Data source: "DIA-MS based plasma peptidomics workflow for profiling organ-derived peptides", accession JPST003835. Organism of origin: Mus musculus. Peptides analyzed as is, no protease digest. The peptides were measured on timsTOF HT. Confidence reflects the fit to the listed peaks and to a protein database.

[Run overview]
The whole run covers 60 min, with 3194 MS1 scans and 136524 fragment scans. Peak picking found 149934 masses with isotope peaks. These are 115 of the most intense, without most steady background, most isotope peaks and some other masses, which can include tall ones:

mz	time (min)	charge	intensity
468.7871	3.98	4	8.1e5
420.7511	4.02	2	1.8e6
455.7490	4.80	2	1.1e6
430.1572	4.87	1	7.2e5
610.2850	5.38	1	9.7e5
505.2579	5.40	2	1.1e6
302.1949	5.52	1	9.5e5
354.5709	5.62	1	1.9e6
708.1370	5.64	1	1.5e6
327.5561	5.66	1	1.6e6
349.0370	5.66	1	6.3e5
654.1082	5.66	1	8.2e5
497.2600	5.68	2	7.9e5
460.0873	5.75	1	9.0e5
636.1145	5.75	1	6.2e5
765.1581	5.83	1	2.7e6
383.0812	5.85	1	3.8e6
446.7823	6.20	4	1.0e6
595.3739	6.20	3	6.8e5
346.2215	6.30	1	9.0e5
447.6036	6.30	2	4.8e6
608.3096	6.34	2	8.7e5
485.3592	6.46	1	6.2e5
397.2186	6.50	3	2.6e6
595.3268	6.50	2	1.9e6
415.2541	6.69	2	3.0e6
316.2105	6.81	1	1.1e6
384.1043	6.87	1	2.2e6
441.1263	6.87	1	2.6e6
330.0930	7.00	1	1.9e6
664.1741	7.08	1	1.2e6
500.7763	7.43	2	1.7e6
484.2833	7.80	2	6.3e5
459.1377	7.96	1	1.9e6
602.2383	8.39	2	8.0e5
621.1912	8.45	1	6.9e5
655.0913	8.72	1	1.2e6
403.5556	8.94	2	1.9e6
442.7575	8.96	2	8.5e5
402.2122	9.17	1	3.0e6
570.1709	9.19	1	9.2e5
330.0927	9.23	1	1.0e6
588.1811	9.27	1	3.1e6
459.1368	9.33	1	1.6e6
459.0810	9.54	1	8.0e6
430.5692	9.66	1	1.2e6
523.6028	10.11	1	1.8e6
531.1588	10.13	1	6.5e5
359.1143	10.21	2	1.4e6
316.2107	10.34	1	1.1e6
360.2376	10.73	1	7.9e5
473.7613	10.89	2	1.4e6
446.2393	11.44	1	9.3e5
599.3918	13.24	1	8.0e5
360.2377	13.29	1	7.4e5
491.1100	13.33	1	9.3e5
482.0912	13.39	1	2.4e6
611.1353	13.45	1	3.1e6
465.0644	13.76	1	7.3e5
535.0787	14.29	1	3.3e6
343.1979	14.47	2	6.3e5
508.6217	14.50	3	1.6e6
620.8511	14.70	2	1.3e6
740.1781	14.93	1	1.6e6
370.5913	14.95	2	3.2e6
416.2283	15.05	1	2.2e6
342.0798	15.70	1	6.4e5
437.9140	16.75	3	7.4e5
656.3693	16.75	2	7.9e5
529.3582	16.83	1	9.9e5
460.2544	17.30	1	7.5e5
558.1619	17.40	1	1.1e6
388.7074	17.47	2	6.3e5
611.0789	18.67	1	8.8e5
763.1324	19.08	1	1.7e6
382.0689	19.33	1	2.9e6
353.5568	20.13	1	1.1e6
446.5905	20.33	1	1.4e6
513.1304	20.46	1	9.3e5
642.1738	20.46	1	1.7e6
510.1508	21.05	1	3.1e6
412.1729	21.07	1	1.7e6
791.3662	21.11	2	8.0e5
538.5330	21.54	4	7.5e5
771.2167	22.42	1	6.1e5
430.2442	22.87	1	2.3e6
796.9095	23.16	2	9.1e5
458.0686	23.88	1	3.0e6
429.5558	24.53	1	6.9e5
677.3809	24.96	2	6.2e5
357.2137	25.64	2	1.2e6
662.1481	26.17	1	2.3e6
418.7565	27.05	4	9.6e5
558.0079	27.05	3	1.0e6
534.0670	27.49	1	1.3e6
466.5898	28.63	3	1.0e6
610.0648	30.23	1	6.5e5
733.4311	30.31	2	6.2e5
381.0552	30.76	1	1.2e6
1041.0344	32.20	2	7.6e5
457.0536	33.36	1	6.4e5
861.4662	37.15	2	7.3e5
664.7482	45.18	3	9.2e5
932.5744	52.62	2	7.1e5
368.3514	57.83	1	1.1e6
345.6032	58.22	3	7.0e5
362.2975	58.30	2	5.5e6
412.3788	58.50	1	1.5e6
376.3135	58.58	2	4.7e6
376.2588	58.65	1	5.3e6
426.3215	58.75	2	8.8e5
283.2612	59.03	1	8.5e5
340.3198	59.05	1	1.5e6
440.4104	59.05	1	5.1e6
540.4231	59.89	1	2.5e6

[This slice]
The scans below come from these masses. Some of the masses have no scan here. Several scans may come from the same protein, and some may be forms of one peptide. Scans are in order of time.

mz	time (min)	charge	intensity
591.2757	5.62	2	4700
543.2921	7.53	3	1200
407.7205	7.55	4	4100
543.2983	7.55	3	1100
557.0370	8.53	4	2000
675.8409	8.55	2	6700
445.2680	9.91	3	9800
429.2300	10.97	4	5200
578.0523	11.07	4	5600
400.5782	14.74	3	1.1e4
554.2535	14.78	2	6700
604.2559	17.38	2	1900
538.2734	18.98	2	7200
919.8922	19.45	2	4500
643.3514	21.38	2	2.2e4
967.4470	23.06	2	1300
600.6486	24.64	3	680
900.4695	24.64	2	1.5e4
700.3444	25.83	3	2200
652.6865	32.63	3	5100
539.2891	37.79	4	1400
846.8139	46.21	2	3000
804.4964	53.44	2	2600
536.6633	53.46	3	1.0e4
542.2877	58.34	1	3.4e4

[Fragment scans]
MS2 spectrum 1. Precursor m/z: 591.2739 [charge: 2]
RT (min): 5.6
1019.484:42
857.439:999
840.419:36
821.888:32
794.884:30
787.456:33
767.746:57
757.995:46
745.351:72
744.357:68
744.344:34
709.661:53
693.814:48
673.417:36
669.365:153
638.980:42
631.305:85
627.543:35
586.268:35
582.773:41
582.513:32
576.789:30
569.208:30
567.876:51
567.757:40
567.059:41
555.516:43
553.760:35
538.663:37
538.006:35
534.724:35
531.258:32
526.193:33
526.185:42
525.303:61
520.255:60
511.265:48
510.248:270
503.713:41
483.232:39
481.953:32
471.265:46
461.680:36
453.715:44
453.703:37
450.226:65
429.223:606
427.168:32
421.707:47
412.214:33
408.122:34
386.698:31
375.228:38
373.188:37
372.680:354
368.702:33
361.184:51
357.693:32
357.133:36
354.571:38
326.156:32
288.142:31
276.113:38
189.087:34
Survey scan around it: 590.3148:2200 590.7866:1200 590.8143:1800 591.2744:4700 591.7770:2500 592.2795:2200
Possible sequences: none found

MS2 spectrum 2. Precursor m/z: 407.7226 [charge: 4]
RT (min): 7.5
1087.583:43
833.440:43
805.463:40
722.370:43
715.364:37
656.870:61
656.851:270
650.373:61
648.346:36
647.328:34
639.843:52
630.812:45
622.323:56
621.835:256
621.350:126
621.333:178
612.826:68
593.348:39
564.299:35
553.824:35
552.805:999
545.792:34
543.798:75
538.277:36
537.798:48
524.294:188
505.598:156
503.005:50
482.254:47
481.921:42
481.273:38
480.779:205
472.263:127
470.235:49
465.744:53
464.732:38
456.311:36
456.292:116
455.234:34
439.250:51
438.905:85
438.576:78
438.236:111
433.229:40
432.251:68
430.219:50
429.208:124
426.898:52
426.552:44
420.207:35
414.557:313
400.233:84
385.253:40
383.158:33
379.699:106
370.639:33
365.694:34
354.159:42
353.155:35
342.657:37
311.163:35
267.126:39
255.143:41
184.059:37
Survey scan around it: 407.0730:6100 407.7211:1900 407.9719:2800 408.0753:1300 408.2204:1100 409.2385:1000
Possible sequences: {"LAMAHGSPGRGHAIPR": "very high"}
From: Retinol dehydrogenase 13 (Rdh13, Q8CEE7)
Peak annotations:
* 255.143 = y2-NH3
* 353.155 = int(AHGS)
* 385.253 = y3
* 414.557 = y12+++
* 432.251 = y8++
* 438.236 = y13+++
* 456.292 = y4
* 472.263 = y9-NH3++
* 480.779 = y9++
* 481.921 = y14+++
* 482.254 = y14+++ iso1
* 505.598 = y15+++
* 524.294 = y10++
* 543.798 = y11-H2O++
* 552.805 = y11++
* 593.348 = y5
* 612.826 = y12-NH3++
* 621.333 = y12++
* 621.835 = y12++ iso1
* 648.346 = y13-NH3++
* 650.373 = y6
* 656.851 = y13++
* 722.370 = y14++
* 1087.583 = y11-NH3

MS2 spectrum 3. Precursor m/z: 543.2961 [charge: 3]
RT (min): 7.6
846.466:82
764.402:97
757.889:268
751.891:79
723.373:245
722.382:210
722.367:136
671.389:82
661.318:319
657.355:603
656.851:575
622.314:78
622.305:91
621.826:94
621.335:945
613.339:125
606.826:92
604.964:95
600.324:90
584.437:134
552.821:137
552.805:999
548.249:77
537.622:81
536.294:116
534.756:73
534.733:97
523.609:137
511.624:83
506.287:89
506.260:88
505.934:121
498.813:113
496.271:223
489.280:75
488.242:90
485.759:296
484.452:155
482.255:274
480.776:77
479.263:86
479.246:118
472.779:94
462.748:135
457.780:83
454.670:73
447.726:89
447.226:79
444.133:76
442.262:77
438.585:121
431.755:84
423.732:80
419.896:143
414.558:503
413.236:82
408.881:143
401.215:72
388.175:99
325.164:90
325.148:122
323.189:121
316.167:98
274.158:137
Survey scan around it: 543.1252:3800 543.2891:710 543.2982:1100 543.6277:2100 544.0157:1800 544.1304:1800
The same neutral mass as scan 2, in a different charge state and at about the same time. Recurring here: scan 2's y9++, y11++, y12++, y13++ and y14++.
Possible sequences: {"LAMAHGSPGRGHAIPR": "high"}
From: Retinol dehydrogenase 13 (Rdh13, Q8CEE7)
Peak annotations:
* 316.167 = b3
* 423.732 = y8-NH3++
* 480.776 = y9++
* 537.622 = parent-NH3+++
* 552.805 = y11++
* 621.335 = y12++
* 622.305 = b13++
* 656.851 = y13++
* 657.355 = y13++ iso1
* 722.367 = y14++
* 757.889 = y15++
* 846.466 = y8-NH3

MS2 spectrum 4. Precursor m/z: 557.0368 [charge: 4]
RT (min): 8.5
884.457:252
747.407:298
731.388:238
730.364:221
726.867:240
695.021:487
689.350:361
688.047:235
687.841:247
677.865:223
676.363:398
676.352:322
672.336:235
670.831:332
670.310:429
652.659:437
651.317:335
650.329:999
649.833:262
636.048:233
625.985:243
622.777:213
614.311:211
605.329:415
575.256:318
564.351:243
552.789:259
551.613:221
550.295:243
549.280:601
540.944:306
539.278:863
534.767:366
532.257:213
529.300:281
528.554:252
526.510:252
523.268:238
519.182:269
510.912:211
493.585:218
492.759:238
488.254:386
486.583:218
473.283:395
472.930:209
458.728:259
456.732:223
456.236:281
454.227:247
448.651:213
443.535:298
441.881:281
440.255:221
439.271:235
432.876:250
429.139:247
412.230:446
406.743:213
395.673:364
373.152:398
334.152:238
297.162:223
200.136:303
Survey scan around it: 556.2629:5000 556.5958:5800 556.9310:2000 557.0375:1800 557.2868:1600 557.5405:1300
Possible sequences: {"AAKGLDSNKNEVNHAAERVTT": "high"}
From: Leucine-rich repeat-containing protein 1 (Lrrc1, Q80VQ1)
Peak annotations:
* 493.585 = b14+++
* 539.278 = b6-NH3
* 540.944 = b16+++
* 549.280 = y10++
* 552.789 = parent-NH3++++
* 605.329 = y5
* 614.311 = b12++
* 670.831 = y12++
* 676.363 = y6
* 695.021 = y19+++
* 730.364 = y7-NH3
* 747.407 = y7
* 884.457 = y8

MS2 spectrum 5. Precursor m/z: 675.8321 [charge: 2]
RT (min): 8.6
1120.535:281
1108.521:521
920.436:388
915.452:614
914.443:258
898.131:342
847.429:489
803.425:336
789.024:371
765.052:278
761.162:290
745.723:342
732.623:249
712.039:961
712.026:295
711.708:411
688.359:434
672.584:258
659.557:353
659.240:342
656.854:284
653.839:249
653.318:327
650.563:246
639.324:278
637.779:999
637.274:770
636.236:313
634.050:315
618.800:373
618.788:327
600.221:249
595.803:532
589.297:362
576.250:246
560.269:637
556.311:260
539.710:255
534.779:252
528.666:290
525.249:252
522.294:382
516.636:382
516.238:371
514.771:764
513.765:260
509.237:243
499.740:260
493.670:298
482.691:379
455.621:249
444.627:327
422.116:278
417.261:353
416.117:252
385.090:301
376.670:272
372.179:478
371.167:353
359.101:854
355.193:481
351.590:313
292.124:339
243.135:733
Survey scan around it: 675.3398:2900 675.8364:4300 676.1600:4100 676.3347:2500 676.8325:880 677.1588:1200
Possible sequences: {"LEEYQKEQAVN": "high"}
From: Small integral membrane protein 20 (Smim20, D3Z7Q2)
Peak annotations:
* 243.135 = b2
* 372.179 = b3
* 516.238 = b8-NH3++
* 560.269 = y5
* 688.359 = y6
* 920.436 = b7
* 1108.521 = y9

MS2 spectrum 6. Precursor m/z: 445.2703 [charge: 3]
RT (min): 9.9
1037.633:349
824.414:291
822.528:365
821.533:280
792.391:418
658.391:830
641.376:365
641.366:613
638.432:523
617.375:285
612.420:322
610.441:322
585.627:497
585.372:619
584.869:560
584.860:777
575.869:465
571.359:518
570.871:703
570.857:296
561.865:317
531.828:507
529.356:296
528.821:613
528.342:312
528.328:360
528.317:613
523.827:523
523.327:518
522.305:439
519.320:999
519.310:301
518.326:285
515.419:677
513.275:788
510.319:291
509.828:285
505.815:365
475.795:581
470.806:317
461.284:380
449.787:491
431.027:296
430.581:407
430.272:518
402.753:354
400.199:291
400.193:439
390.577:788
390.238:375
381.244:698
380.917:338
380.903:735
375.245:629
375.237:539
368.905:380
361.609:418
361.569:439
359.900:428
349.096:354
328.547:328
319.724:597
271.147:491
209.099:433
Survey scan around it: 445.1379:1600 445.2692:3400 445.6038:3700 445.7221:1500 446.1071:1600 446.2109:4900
Possible sequences: {"RNELKKKASLF": "very high"}
From: Dematin (Dmtn, Q9WV69)
Peak annotations:
* 271.147 = b2
* 400.193 = b3
* 402.753 = y7-NH3++
* 475.795 = b8-H2O++
* 513.275 = b4
* 519.310 = b9-H2O++
* 523.327 = y9-H2O++
* 523.827 = y9-H2O++ iso1
* 528.317 = b9++
* 528.821 = b9++ iso1
* 584.860 = b10++
* 641.376 = b5
* 821.533 = y7
* 1037.633 = b9-H2O

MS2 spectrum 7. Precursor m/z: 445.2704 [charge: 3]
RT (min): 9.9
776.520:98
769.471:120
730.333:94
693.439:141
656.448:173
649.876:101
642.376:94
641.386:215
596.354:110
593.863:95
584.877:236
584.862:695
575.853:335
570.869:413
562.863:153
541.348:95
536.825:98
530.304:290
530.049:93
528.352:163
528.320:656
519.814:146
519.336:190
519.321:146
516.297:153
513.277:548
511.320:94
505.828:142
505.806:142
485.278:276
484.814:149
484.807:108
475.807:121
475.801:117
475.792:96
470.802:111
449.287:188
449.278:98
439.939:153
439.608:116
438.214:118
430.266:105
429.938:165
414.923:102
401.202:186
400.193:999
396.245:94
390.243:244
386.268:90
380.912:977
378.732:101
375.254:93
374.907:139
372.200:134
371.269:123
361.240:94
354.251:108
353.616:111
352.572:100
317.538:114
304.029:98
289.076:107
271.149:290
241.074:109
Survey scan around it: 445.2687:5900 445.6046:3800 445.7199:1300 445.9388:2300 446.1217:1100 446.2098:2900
Same precursor as scan 6 and at about the same time. Shared peaks include scan 6's b2, b3, b4, b5, b9++ and b10++.
Possible sequences: {"RNELKKKASLF": "very high"}
From: Dematin (Dmtn, Q9WV69)
Peak annotations:
* 271.149 = b2
* 372.200 = a3
* 400.193 = b3
* 449.287 = b7++
* 475.801 = b8-H2O++
* 484.807 = b8++
* 513.277 = b4
* 519.321 = b9-H2O++
* 519.814 = b9-NH3++
* 528.320 = b9++
* 575.853 = b10-H2O++
* 584.862 = b10++
* 641.386 = b5
* 693.439 = y6
* 769.471 = b6

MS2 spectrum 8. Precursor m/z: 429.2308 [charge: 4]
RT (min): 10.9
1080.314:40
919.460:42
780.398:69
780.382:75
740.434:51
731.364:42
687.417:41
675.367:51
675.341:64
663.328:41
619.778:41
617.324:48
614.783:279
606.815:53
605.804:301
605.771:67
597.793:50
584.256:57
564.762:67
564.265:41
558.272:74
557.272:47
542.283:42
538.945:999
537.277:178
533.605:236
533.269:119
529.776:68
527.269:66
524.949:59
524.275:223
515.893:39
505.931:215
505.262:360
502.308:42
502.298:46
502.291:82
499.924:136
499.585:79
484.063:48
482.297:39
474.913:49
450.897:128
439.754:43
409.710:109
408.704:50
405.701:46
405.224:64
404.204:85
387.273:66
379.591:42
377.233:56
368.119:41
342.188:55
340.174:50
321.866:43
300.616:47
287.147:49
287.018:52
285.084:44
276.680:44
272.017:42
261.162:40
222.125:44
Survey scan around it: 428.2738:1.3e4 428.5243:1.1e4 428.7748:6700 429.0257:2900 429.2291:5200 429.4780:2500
Possible sequences: {"VTFRHHRYDDLVR": "very high"}
From: Carboxypeptidase N catalytic chain (Cpn1, Q9JJN5)
Peak annotations:
* 387.273 = y3
* 404.204 = y9+++
* 405.224 = int(TFR)
* 502.298 = y4
* 505.262 = y11+++
* 537.277 = y8++
* 538.945 = y12+++
* 542.283 = int(TFRH)
* 597.793 = b9-H2O++
* 605.804 = y9++
* 617.324 = y5
* 675.341 = y10-NH3++
* 780.382 = y6
* 919.460 = y7-NH3

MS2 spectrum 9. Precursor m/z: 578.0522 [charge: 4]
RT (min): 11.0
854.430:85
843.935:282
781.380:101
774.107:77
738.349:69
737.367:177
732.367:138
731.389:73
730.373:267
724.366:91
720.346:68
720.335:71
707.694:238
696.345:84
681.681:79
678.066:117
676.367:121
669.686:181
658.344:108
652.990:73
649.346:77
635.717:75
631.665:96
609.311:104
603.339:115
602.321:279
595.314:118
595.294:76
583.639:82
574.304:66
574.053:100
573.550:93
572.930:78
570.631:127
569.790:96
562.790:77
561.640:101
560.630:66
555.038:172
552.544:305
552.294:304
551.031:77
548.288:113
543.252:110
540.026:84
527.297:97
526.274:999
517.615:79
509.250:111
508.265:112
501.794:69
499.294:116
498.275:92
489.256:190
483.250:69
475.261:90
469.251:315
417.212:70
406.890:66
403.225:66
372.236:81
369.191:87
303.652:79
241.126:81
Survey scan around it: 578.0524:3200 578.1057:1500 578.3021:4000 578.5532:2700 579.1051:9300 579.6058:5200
Possible sequences: {"RTPNGPNIDKKEDLEGKNNLG": "very high"}
From: Heat shock protein 105 kDa (Hsph1, Q61699)
Peak annotations:
* 241.126 = b2-NH3
* 303.652 = b6-NH3++
* 369.191 = b7++
* 417.212 = y4
* 469.251 = b4
* 483.250 = b9++
* 489.256 = b13+++
* 498.275 = a5
* 508.265 = b5-H2O
* 509.250 = b5-NH3
* 526.274 = b5
* 573.550 = parent-H2O++++
* 595.314 = y16+++
* 602.321 = y6
* 631.665 = b17+++
* 669.686 = b18+++
* 707.694 = b19+++
* 720.346 = b7-NH3
* 724.366 = b13-H2O++
* 730.373 = y13++
* 737.367 = b7
* 843.935 = y15++
* 854.430 = b15++

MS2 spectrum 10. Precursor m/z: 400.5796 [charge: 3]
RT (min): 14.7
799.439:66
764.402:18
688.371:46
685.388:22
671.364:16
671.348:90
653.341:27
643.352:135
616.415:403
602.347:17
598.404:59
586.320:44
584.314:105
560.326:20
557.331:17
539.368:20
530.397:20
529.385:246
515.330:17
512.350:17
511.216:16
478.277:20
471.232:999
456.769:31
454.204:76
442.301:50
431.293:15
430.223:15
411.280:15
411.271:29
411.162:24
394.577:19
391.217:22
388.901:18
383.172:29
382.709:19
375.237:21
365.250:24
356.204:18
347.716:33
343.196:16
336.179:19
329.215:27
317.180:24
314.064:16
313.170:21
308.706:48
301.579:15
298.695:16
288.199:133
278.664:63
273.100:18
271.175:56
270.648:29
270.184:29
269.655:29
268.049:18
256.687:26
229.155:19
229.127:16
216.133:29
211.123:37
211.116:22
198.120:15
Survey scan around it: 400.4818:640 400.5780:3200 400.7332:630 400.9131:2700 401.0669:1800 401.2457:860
Possible sequences: {"ARQDLSKILR": "very high"}
From: Protein FAM98A (Fam98a, Q3TJZ6)
Peak annotations:
* 211.116 = b2-NH3
* 216.133 = int(SK)
* 271.175 = y2-NH3
* 288.199 = y2
* 308.706 = y5++
* 336.179 = b6++
* 356.204 = b3
* 365.250 = y6++
* 391.217 = b7-H2O++
* 394.577 = parent-H2O+++
* 442.301 = int(LSKI)
* 454.204 = b4-NH3
* 456.769 = b8++
* 471.232 = b4
* 478.277 = y8-NH3++
* 512.350 = y4-NH3
* 529.385 = y4
* 584.314 = b5
* 598.404 = y5-H2O
* 616.415 = y5
* 643.352 = a6
* 653.341 = b6-H2O
* 671.348 = b6
* 799.439 = b7

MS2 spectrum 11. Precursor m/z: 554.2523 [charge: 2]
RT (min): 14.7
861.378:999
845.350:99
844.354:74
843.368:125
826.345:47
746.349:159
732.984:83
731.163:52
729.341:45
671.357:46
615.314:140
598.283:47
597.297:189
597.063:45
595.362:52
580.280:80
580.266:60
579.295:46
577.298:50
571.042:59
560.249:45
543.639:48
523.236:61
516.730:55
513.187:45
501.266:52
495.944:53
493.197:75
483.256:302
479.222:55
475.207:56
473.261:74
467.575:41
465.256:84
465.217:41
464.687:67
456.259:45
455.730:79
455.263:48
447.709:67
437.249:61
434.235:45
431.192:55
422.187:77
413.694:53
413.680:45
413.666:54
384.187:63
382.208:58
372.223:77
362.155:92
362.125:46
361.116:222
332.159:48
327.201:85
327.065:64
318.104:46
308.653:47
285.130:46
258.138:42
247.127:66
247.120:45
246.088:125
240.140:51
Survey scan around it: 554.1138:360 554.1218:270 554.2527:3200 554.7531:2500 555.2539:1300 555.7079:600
Possible sequences: {"EKGSVNMDLD": "high"}
From: Heat shock protein 105 kDa (Hsph1, Q61699)
Peak annotations:
* 246.088 = int(NM)
* 247.127 = y2
* 361.116 = int(NMD)
* 362.155 = y3
* 372.223 = int(KGSV)
* 384.187 = b4-H2O
* 422.187 = b8-H2O++
* 431.192 = b8++
* 479.222 = b9-NH3++
* 483.256 = b5-H2O
* 493.197 = y4
* 501.266 = b5
* 597.297 = b6-H2O
* 598.283 = b6-NH3
* 615.314 = b6
* 746.349 = b7
* 843.368 = b8-H2O
* 844.354 = b8-NH3
* 861.378 = b8

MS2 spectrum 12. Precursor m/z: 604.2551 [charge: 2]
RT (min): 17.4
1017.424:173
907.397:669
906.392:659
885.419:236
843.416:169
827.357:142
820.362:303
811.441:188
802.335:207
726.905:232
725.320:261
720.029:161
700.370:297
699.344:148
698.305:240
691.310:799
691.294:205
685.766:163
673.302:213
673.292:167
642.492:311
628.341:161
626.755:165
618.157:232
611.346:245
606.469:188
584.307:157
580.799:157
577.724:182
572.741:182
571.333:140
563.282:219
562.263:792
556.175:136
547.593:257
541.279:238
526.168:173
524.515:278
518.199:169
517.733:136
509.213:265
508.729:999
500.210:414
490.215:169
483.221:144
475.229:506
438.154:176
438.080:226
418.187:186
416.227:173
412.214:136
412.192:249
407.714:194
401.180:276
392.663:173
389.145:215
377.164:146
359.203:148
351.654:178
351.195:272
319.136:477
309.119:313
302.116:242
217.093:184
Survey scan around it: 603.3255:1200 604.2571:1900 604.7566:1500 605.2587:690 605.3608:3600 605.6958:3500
Possible sequences: {"[+42.0106]-MQSQESGVHY": "very high"}
From: Small integral membrane protein 1 (Smim1, P0C8K7)
Peak annotations:
* 302.116 = b2
* 319.136 = y2
* 389.145 = b3
* 401.180 = y7-H2O++
* 475.229 = y4
* 508.729 = y9-H2O++
* 509.213 = y9-NH3++
* 517.733 = y9++
* 562.263 = y5
* 673.292 = y6-H2O
* 691.310 = y6
* 802.335 = y7-NH3
* 906.392 = y8
* 907.397 = y8 iso1
* 1017.424 = y9-NH3

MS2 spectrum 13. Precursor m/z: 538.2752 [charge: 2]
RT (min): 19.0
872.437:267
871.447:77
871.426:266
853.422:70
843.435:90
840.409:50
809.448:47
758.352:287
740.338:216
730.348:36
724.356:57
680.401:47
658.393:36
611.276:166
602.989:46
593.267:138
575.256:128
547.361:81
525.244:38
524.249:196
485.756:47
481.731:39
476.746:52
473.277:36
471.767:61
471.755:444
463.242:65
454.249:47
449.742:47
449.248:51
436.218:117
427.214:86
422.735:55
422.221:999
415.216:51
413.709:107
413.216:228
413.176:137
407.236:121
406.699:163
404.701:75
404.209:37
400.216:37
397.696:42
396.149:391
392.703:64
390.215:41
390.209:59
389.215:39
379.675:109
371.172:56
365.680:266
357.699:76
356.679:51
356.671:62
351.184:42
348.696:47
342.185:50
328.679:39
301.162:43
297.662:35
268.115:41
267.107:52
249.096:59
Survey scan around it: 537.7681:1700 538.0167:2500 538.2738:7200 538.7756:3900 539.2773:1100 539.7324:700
Possible sequences: {"[+42.0106]-SHEKSFLVS": "very high"}
From: Protein lifeguard 1 (Grina, Q9ESF4)
Peak annotations:
* 249.096 = b2-H2O
* 267.107 = b2
* 379.675 = b6++
* 396.149 = b3
* 427.214 = b7-H2O++
* 436.218 = b7++
* 476.746 = b8-H2O++
* 485.756 = b8++
* 524.249 = b4
* 593.267 = b5-H2O
* 611.276 = b5
* 680.401 = y6
* 730.348 = a6
* 740.338 = b6-H2O
* 758.352 = b6
* 809.448 = y7
* 843.435 = a7
* 853.422 = b7-H2O
* 871.426 = b7
* 872.437 = b7 iso1

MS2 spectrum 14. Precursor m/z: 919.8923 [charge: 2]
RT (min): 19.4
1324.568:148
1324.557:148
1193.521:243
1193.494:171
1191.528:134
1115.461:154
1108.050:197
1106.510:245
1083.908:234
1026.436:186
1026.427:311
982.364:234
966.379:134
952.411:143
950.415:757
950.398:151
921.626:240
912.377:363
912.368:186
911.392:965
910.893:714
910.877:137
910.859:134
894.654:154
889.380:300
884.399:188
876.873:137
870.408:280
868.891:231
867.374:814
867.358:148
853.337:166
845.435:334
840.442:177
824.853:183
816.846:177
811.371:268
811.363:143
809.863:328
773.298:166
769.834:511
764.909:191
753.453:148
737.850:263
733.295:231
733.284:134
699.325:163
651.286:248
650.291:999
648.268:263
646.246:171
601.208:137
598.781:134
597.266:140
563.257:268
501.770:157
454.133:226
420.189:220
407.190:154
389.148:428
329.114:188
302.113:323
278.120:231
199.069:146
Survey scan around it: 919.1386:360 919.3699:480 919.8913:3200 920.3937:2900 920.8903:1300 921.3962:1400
Relative to scan 12, this peptide measures about 631.27 Da heavier. Shared peaks include that scan's b2 and b3. Moved by the same mass: scan 12's y2 to 950.415 (y7 here), y4 to 1106.510 (y9 here), y5 to 1193.521 (y10 here).
Possible sequences: {"[+42.0106]-MQSQESGVHYSRWDS": "very high"}
From: Small integral membrane protein 1 (Smim1, P0C8K7)
Peak annotations:
* 302.113 = b2
* 389.148 = b3
* 563.257 = y4
* 597.266 = y10++
* 646.246 = b5
* 650.291 = y5
* 733.284 = b6
* 809.863 = b13++
* 824.853 = y14-NH3++
* 867.374 = b14++
* 889.380 = b8
* 910.893 = parent-H2O++
* 911.392 = parent-NH3++
* 950.415 = y7
* 1026.427 = b9
* 1106.510 = y9
* 1193.521 = y10

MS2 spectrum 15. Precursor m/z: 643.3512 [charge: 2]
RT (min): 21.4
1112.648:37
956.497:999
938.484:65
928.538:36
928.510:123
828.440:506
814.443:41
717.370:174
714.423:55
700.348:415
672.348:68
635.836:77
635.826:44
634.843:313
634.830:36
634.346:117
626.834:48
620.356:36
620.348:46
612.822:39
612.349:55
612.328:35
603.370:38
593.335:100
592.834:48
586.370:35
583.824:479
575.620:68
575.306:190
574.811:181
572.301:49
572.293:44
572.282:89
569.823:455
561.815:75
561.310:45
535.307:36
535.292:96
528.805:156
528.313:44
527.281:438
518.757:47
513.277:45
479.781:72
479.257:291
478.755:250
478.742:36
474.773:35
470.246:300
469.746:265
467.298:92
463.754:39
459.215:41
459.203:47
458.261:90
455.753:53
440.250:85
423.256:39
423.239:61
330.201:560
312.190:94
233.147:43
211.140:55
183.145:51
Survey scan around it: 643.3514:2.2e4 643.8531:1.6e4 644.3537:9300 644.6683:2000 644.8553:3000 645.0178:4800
Possible sequences: {"[+42.0106]-MERLQKQPLT": "very high"}
From: Dematin (Dmtn, Q9WV69)
Peak annotations:
* 233.147 = y2
* 312.190 = y3-H2O
* 330.201 = y3
* 440.250 = y4-H2O
* 458.261 = y4
* 459.203 = b3
* 467.298 = int(KQPL)
* 469.746 = b7-H2O++
* 470.246 = b7-NH3++
* 478.755 = b7++
* 479.257 = b7++ iso1
* 527.281 = b8++
* 572.282 = b4
* 574.811 = b9-H2O++
* 575.306 = b9-NH3++
* 583.824 = b9++
* 634.346 = parent-H2O++
* 634.843 = parent-NH3++
* 672.348 = a5
* 700.348 = b5
* 714.423 = y6
* 828.440 = b6
* 928.510 = a7
* 938.484 = b7-H2O
* 956.497 = b7
* 1112.648 = y9

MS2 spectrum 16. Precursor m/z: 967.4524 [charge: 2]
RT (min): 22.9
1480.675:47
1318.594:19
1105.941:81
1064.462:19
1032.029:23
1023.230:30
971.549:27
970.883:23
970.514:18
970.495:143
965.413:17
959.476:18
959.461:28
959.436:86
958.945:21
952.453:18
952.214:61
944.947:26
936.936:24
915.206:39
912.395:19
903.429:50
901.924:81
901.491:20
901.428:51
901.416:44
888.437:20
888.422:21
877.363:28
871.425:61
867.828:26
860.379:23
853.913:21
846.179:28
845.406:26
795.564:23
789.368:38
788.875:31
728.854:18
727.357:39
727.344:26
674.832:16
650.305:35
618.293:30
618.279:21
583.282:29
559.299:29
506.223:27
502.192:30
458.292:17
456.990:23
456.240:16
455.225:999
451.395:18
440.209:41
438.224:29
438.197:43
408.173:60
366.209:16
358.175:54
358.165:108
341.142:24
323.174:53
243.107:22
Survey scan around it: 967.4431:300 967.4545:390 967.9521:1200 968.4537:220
Possible sequences: {"[+42.0106]-SHEKSFLVSGDSYPPQN": "high"}
From: Protein lifeguard 1 (Grina, Q9ESF4)
Peak annotations:
* 323.174 = int(PPQ)
* 341.142 = y3-NH3
* 358.175 = y3
* 438.197 = y4-NH3
* 455.225 = y4
* 618.293 = y5
* 650.305 = b12-NH3++
* 788.875 = b14++
* 871.425 = b7
* 877.363 = y8
* 901.428 = b16++
* 901.924 = b16++ iso1
* 958.945 = parent-NH3++
* 970.495 = b8

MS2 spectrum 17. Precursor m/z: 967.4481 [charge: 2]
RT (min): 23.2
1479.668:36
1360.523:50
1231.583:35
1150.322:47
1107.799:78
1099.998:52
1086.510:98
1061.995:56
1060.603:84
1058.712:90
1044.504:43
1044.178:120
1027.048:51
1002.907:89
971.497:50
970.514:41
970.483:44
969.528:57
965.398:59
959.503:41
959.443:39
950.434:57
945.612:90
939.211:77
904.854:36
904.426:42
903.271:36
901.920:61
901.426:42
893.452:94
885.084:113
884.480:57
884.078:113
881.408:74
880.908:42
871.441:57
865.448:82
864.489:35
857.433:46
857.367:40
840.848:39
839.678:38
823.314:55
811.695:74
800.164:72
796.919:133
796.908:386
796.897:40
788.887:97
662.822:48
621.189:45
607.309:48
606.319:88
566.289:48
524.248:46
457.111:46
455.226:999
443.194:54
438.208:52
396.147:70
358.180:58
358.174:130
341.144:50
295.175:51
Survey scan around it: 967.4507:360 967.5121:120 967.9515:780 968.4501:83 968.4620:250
Same precursor as scan 16 and at about the same time. Shared peaks include scan 16's b7, b8, b16++, y3 and y4.
Possible sequences: {"[+42.0106]-SHEKSFLVSGDSYPPQN": "high"}
From: Protein lifeguard 1 (Grina, Q9ESF4)
Peak annotations:
* 341.144 = y3-NH3
* 358.174 = y3
* 358.180 = int(YPP)
* 396.147 = b3
* 455.226 = y4
* 524.248 = b4
* 871.441 = b7
* 901.426 = b16++
* 901.920 = b16++ iso1
* 970.514 = b8
* 1479.668 = b13

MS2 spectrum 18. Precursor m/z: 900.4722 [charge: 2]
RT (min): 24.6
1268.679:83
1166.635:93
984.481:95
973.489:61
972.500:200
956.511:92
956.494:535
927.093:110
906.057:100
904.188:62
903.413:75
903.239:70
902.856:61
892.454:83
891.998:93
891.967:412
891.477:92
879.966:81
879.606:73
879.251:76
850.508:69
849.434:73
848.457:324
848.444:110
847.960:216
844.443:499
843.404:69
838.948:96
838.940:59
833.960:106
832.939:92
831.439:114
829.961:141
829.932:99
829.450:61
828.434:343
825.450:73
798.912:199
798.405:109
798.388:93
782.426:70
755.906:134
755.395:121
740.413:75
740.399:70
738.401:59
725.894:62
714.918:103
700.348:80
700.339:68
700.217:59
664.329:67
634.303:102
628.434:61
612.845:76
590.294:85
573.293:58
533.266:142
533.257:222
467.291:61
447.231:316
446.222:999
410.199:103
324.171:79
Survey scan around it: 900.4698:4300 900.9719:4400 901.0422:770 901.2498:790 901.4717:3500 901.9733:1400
Against scan 15, this peptide measures about 514.24 Da heavier. Shared peaks include scan 15's b5, b6 and b7. Shifted by that mass: that scan's y3 to 844.443 (y9 here), y4 to 972.500 (y10 here).
Possible sequences: {"[+42.0106]-MERLQKQPLTSPGSVS": "very high"}
From: Dematin (Dmtn, Q9WV69)
Peak annotations:
* 446.222 = y5
* 533.257 = y6
* 634.303 = y7
* 700.348 = b5
* 740.413 = y14-H2O++
* 798.405 = b14++
* 798.912 = b14++ iso1
* 828.434 = b6
* 838.940 = b15-H2O++
* 844.443 = y9
* 847.960 = b15++
* 848.457 = b15++ iso1
* 891.477 = parent-H2O++
* 891.967 = parent-NH3++
* 956.494 = b7
* 972.500 = y10
* 1166.635 = b9

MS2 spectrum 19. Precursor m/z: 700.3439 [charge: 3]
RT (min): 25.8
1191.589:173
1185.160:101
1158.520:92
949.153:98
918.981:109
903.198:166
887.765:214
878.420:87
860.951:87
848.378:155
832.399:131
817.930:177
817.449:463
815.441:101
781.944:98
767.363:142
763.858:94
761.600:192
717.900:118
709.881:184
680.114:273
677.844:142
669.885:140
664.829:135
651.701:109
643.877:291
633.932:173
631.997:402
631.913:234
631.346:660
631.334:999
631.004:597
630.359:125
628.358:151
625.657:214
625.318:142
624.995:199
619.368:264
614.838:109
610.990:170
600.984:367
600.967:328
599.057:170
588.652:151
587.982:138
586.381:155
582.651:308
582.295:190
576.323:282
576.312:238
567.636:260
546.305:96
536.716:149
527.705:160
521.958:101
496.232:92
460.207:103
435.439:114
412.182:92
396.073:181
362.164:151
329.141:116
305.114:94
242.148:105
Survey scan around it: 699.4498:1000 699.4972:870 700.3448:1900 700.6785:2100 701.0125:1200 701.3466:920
Possible sequences: none found

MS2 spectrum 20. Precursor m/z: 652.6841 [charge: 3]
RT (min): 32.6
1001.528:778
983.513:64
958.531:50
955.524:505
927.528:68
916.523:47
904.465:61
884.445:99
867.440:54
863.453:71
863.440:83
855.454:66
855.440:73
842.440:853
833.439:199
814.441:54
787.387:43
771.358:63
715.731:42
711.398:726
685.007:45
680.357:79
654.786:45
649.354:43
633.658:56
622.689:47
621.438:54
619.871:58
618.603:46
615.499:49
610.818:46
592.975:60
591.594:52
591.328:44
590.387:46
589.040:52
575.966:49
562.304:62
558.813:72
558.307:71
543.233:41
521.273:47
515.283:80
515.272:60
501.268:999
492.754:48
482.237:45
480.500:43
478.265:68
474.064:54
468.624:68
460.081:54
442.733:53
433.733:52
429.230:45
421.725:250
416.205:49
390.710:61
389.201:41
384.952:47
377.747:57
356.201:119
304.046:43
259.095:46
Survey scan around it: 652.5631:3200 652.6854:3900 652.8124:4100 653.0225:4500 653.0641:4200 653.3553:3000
Possible sequences: {"RMGAVPVMIPAQSKDGSIV": "high"}
From: Coxsackievirus and adenovirus receptor homolog (Cxadr, P97792)
Peak annotations:
* 356.201 = b7++
* 416.205 = b4
* 421.725 = b8++
* 478.265 = b9++
* 492.754 = y10-NH3++
* 501.268 = y10++
* 515.272 = b5
* 562.304 = b11++
* 711.398 = b7
* 814.441 = a8
* 833.439 = y8
* 842.440 = b8
* 863.440 = b17++
* 904.465 = y9
* 927.528 = a9
* 955.524 = b9
* 983.513 = y10-H2O
* 1001.528 = y10

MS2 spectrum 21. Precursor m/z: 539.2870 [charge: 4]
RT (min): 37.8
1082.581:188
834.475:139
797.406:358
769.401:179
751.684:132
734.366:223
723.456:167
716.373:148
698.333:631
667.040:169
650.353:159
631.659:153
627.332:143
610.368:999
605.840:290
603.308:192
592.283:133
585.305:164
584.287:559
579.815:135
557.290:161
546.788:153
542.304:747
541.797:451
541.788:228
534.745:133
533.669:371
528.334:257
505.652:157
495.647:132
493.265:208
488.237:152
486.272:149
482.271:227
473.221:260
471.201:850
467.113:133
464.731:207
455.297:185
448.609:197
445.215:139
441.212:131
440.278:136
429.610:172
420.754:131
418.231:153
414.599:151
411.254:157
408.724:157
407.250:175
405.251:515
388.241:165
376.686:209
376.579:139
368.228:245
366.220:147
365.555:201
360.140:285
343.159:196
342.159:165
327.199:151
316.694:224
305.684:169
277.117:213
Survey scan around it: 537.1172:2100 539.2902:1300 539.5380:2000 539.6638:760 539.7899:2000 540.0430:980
Possible sequences: {"GHFELNVFKPMMIKNVLH": "very high"}
From: Fumarate hydratase, mitochondrial (Fh, P97807)
Peak annotations:
* 305.684 = y5++
* 342.159 = b3
* 360.140 = int(PMM)
* 368.228 = y3
* 455.297 = int(IKNV)
* 471.201 = b4
* 482.271 = y4
* 486.272 = y12+++
* 488.237 = int(KPMM)
* 493.265 = y8++
* 541.797 = y9++
* 584.287 = b5
* 585.305 = b10++
* 605.840 = y10++
* 610.368 = y5
* 667.040 = b17+++
* 698.333 = b6
* 723.456 = y6
* 769.401 = a7
* 797.406 = b7
* 1082.581 = y9

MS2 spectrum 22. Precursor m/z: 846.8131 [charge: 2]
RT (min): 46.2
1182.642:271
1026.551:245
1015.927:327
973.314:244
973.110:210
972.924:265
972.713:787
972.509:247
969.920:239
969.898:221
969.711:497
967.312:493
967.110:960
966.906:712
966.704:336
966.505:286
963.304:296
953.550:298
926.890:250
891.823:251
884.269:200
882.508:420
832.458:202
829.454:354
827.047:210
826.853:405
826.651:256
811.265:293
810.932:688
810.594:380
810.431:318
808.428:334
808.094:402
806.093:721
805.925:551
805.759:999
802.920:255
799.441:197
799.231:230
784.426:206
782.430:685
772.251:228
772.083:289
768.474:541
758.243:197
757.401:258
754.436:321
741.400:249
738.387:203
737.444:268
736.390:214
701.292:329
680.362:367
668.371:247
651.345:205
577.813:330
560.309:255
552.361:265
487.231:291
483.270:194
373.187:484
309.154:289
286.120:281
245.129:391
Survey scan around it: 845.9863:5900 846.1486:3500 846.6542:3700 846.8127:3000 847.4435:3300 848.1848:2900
Possible sequences: not identified

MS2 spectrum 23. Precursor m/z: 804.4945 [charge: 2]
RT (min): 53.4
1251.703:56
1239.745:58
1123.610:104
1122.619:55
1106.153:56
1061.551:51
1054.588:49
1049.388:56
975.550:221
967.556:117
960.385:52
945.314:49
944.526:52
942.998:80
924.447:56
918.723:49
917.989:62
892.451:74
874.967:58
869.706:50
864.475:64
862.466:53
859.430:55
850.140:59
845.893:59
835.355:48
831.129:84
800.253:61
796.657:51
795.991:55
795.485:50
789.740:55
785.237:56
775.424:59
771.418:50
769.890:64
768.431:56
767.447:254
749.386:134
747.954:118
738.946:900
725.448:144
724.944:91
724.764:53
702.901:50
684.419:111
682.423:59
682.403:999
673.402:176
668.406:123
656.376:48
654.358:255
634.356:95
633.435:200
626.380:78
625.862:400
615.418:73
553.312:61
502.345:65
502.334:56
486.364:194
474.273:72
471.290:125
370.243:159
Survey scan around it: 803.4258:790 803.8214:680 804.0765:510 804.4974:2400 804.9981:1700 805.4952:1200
Possible sequences: {"[+42.0106]-AKKTYDLLFKLLL": "very high"}
From: Ras-related protein Rab-10 (Rab10, P61027)
Peak annotations:
* 370.243 = b3
* 471.290 = b4
* 486.364 = y4
* 625.862 = b10++
* 633.435 = y5
* 634.356 = b5
* 673.402 = b11-H2O++
* 682.403 = b11++
* 738.946 = b12++
* 749.386 = b6
* 795.485 = parent-H2O++
* 795.991 = parent-H2O++ iso1
* 862.466 = b7
* 975.550 = b8
* 1122.619 = b9

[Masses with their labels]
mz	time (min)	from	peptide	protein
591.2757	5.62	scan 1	unknown	-
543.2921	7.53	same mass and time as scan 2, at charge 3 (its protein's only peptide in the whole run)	LAMAHGSPGRGHAIPR	Rdh13 (rests on one peptide)
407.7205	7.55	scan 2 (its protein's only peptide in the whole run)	LAMAHGSPGRGHAIPR	Rdh13 (rests on one peptide)
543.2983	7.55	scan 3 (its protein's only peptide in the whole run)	LAMAHGSPGRGHAIPR	Rdh13 (rests on one peptide)
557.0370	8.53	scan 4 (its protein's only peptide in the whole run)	AAKGLDSNKNEVNHAAERVTT	Lrrc1 (rests on one peptide)
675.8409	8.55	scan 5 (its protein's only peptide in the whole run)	LEEYQKEQAVN	Smim20 (rests on one peptide)
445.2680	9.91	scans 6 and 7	RNELKKKASLF	Dmtn
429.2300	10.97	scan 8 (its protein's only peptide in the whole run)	VTFRHHRYDDLVR	Cpn1 (rests on one peptide)
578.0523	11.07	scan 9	RTPNGPNIDKKEDLEGKNNLG	Hsph1
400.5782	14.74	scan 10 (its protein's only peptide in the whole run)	ARQDLSKILR	Fam98a (rests on one peptide)
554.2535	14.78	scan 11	EKGSVNMDLD	Hsph1
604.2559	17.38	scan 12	[+42.0106]-MQSQESGVHY	Smim1
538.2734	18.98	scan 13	[+42.0106]-SHEKSFLVS	Grina
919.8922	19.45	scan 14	[+42.0106]-MQSQESGVHYSRWDS	Smim1
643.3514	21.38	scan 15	[+42.0106]-MERLQKQPLT	Dmtn
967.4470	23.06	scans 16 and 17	[+42.0106]-SHEKSFLVSGDSYPPQN	Grina
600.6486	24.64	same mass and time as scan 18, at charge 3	[+42.0106]-MERLQKQPLTSPGSVS	Dmtn
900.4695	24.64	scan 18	[+42.0106]-MERLQKQPLTSPGSVS	Dmtn
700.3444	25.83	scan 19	unknown	-
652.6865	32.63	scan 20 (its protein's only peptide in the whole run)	RMGAVPVMIPAQSKDGSIV	Cxadr (rests on one peptide)
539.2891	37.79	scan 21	GHFELNVFKPMMIKNVLH	Fh
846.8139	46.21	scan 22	unknown	-
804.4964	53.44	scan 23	[+42.0106]-AKKTYDLLFKLLL	Rab10
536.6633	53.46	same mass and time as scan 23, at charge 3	[+42.0106]-AKKTYDLLFKLLL	Rab10
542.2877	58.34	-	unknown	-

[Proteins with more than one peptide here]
- Scans 6, 7, 15 and 18: 3 peptides of Dematin (Dmtn, Q9WV69). These scans cover residues 1-16 and 395-405 of its 405 residues.
- Scans 9 and 11: 2 peptides of Heat shock protein 105 kDa (Hsph1, Q61699). These scans cover residues 815-835 and 849-858 of its 858 residues.
- Scans 12 and 14: 2 peptides of Small integral membrane protein 1 (Smim1, P0C8K7). These scans cover residues 1-15 of its 78 residues.
- Scans 13, 16 and 17: 2 peptides of Protein lifeguard 1 (Grina, Q9ESF4). These scans cover residues 2-18 of its 345 residues.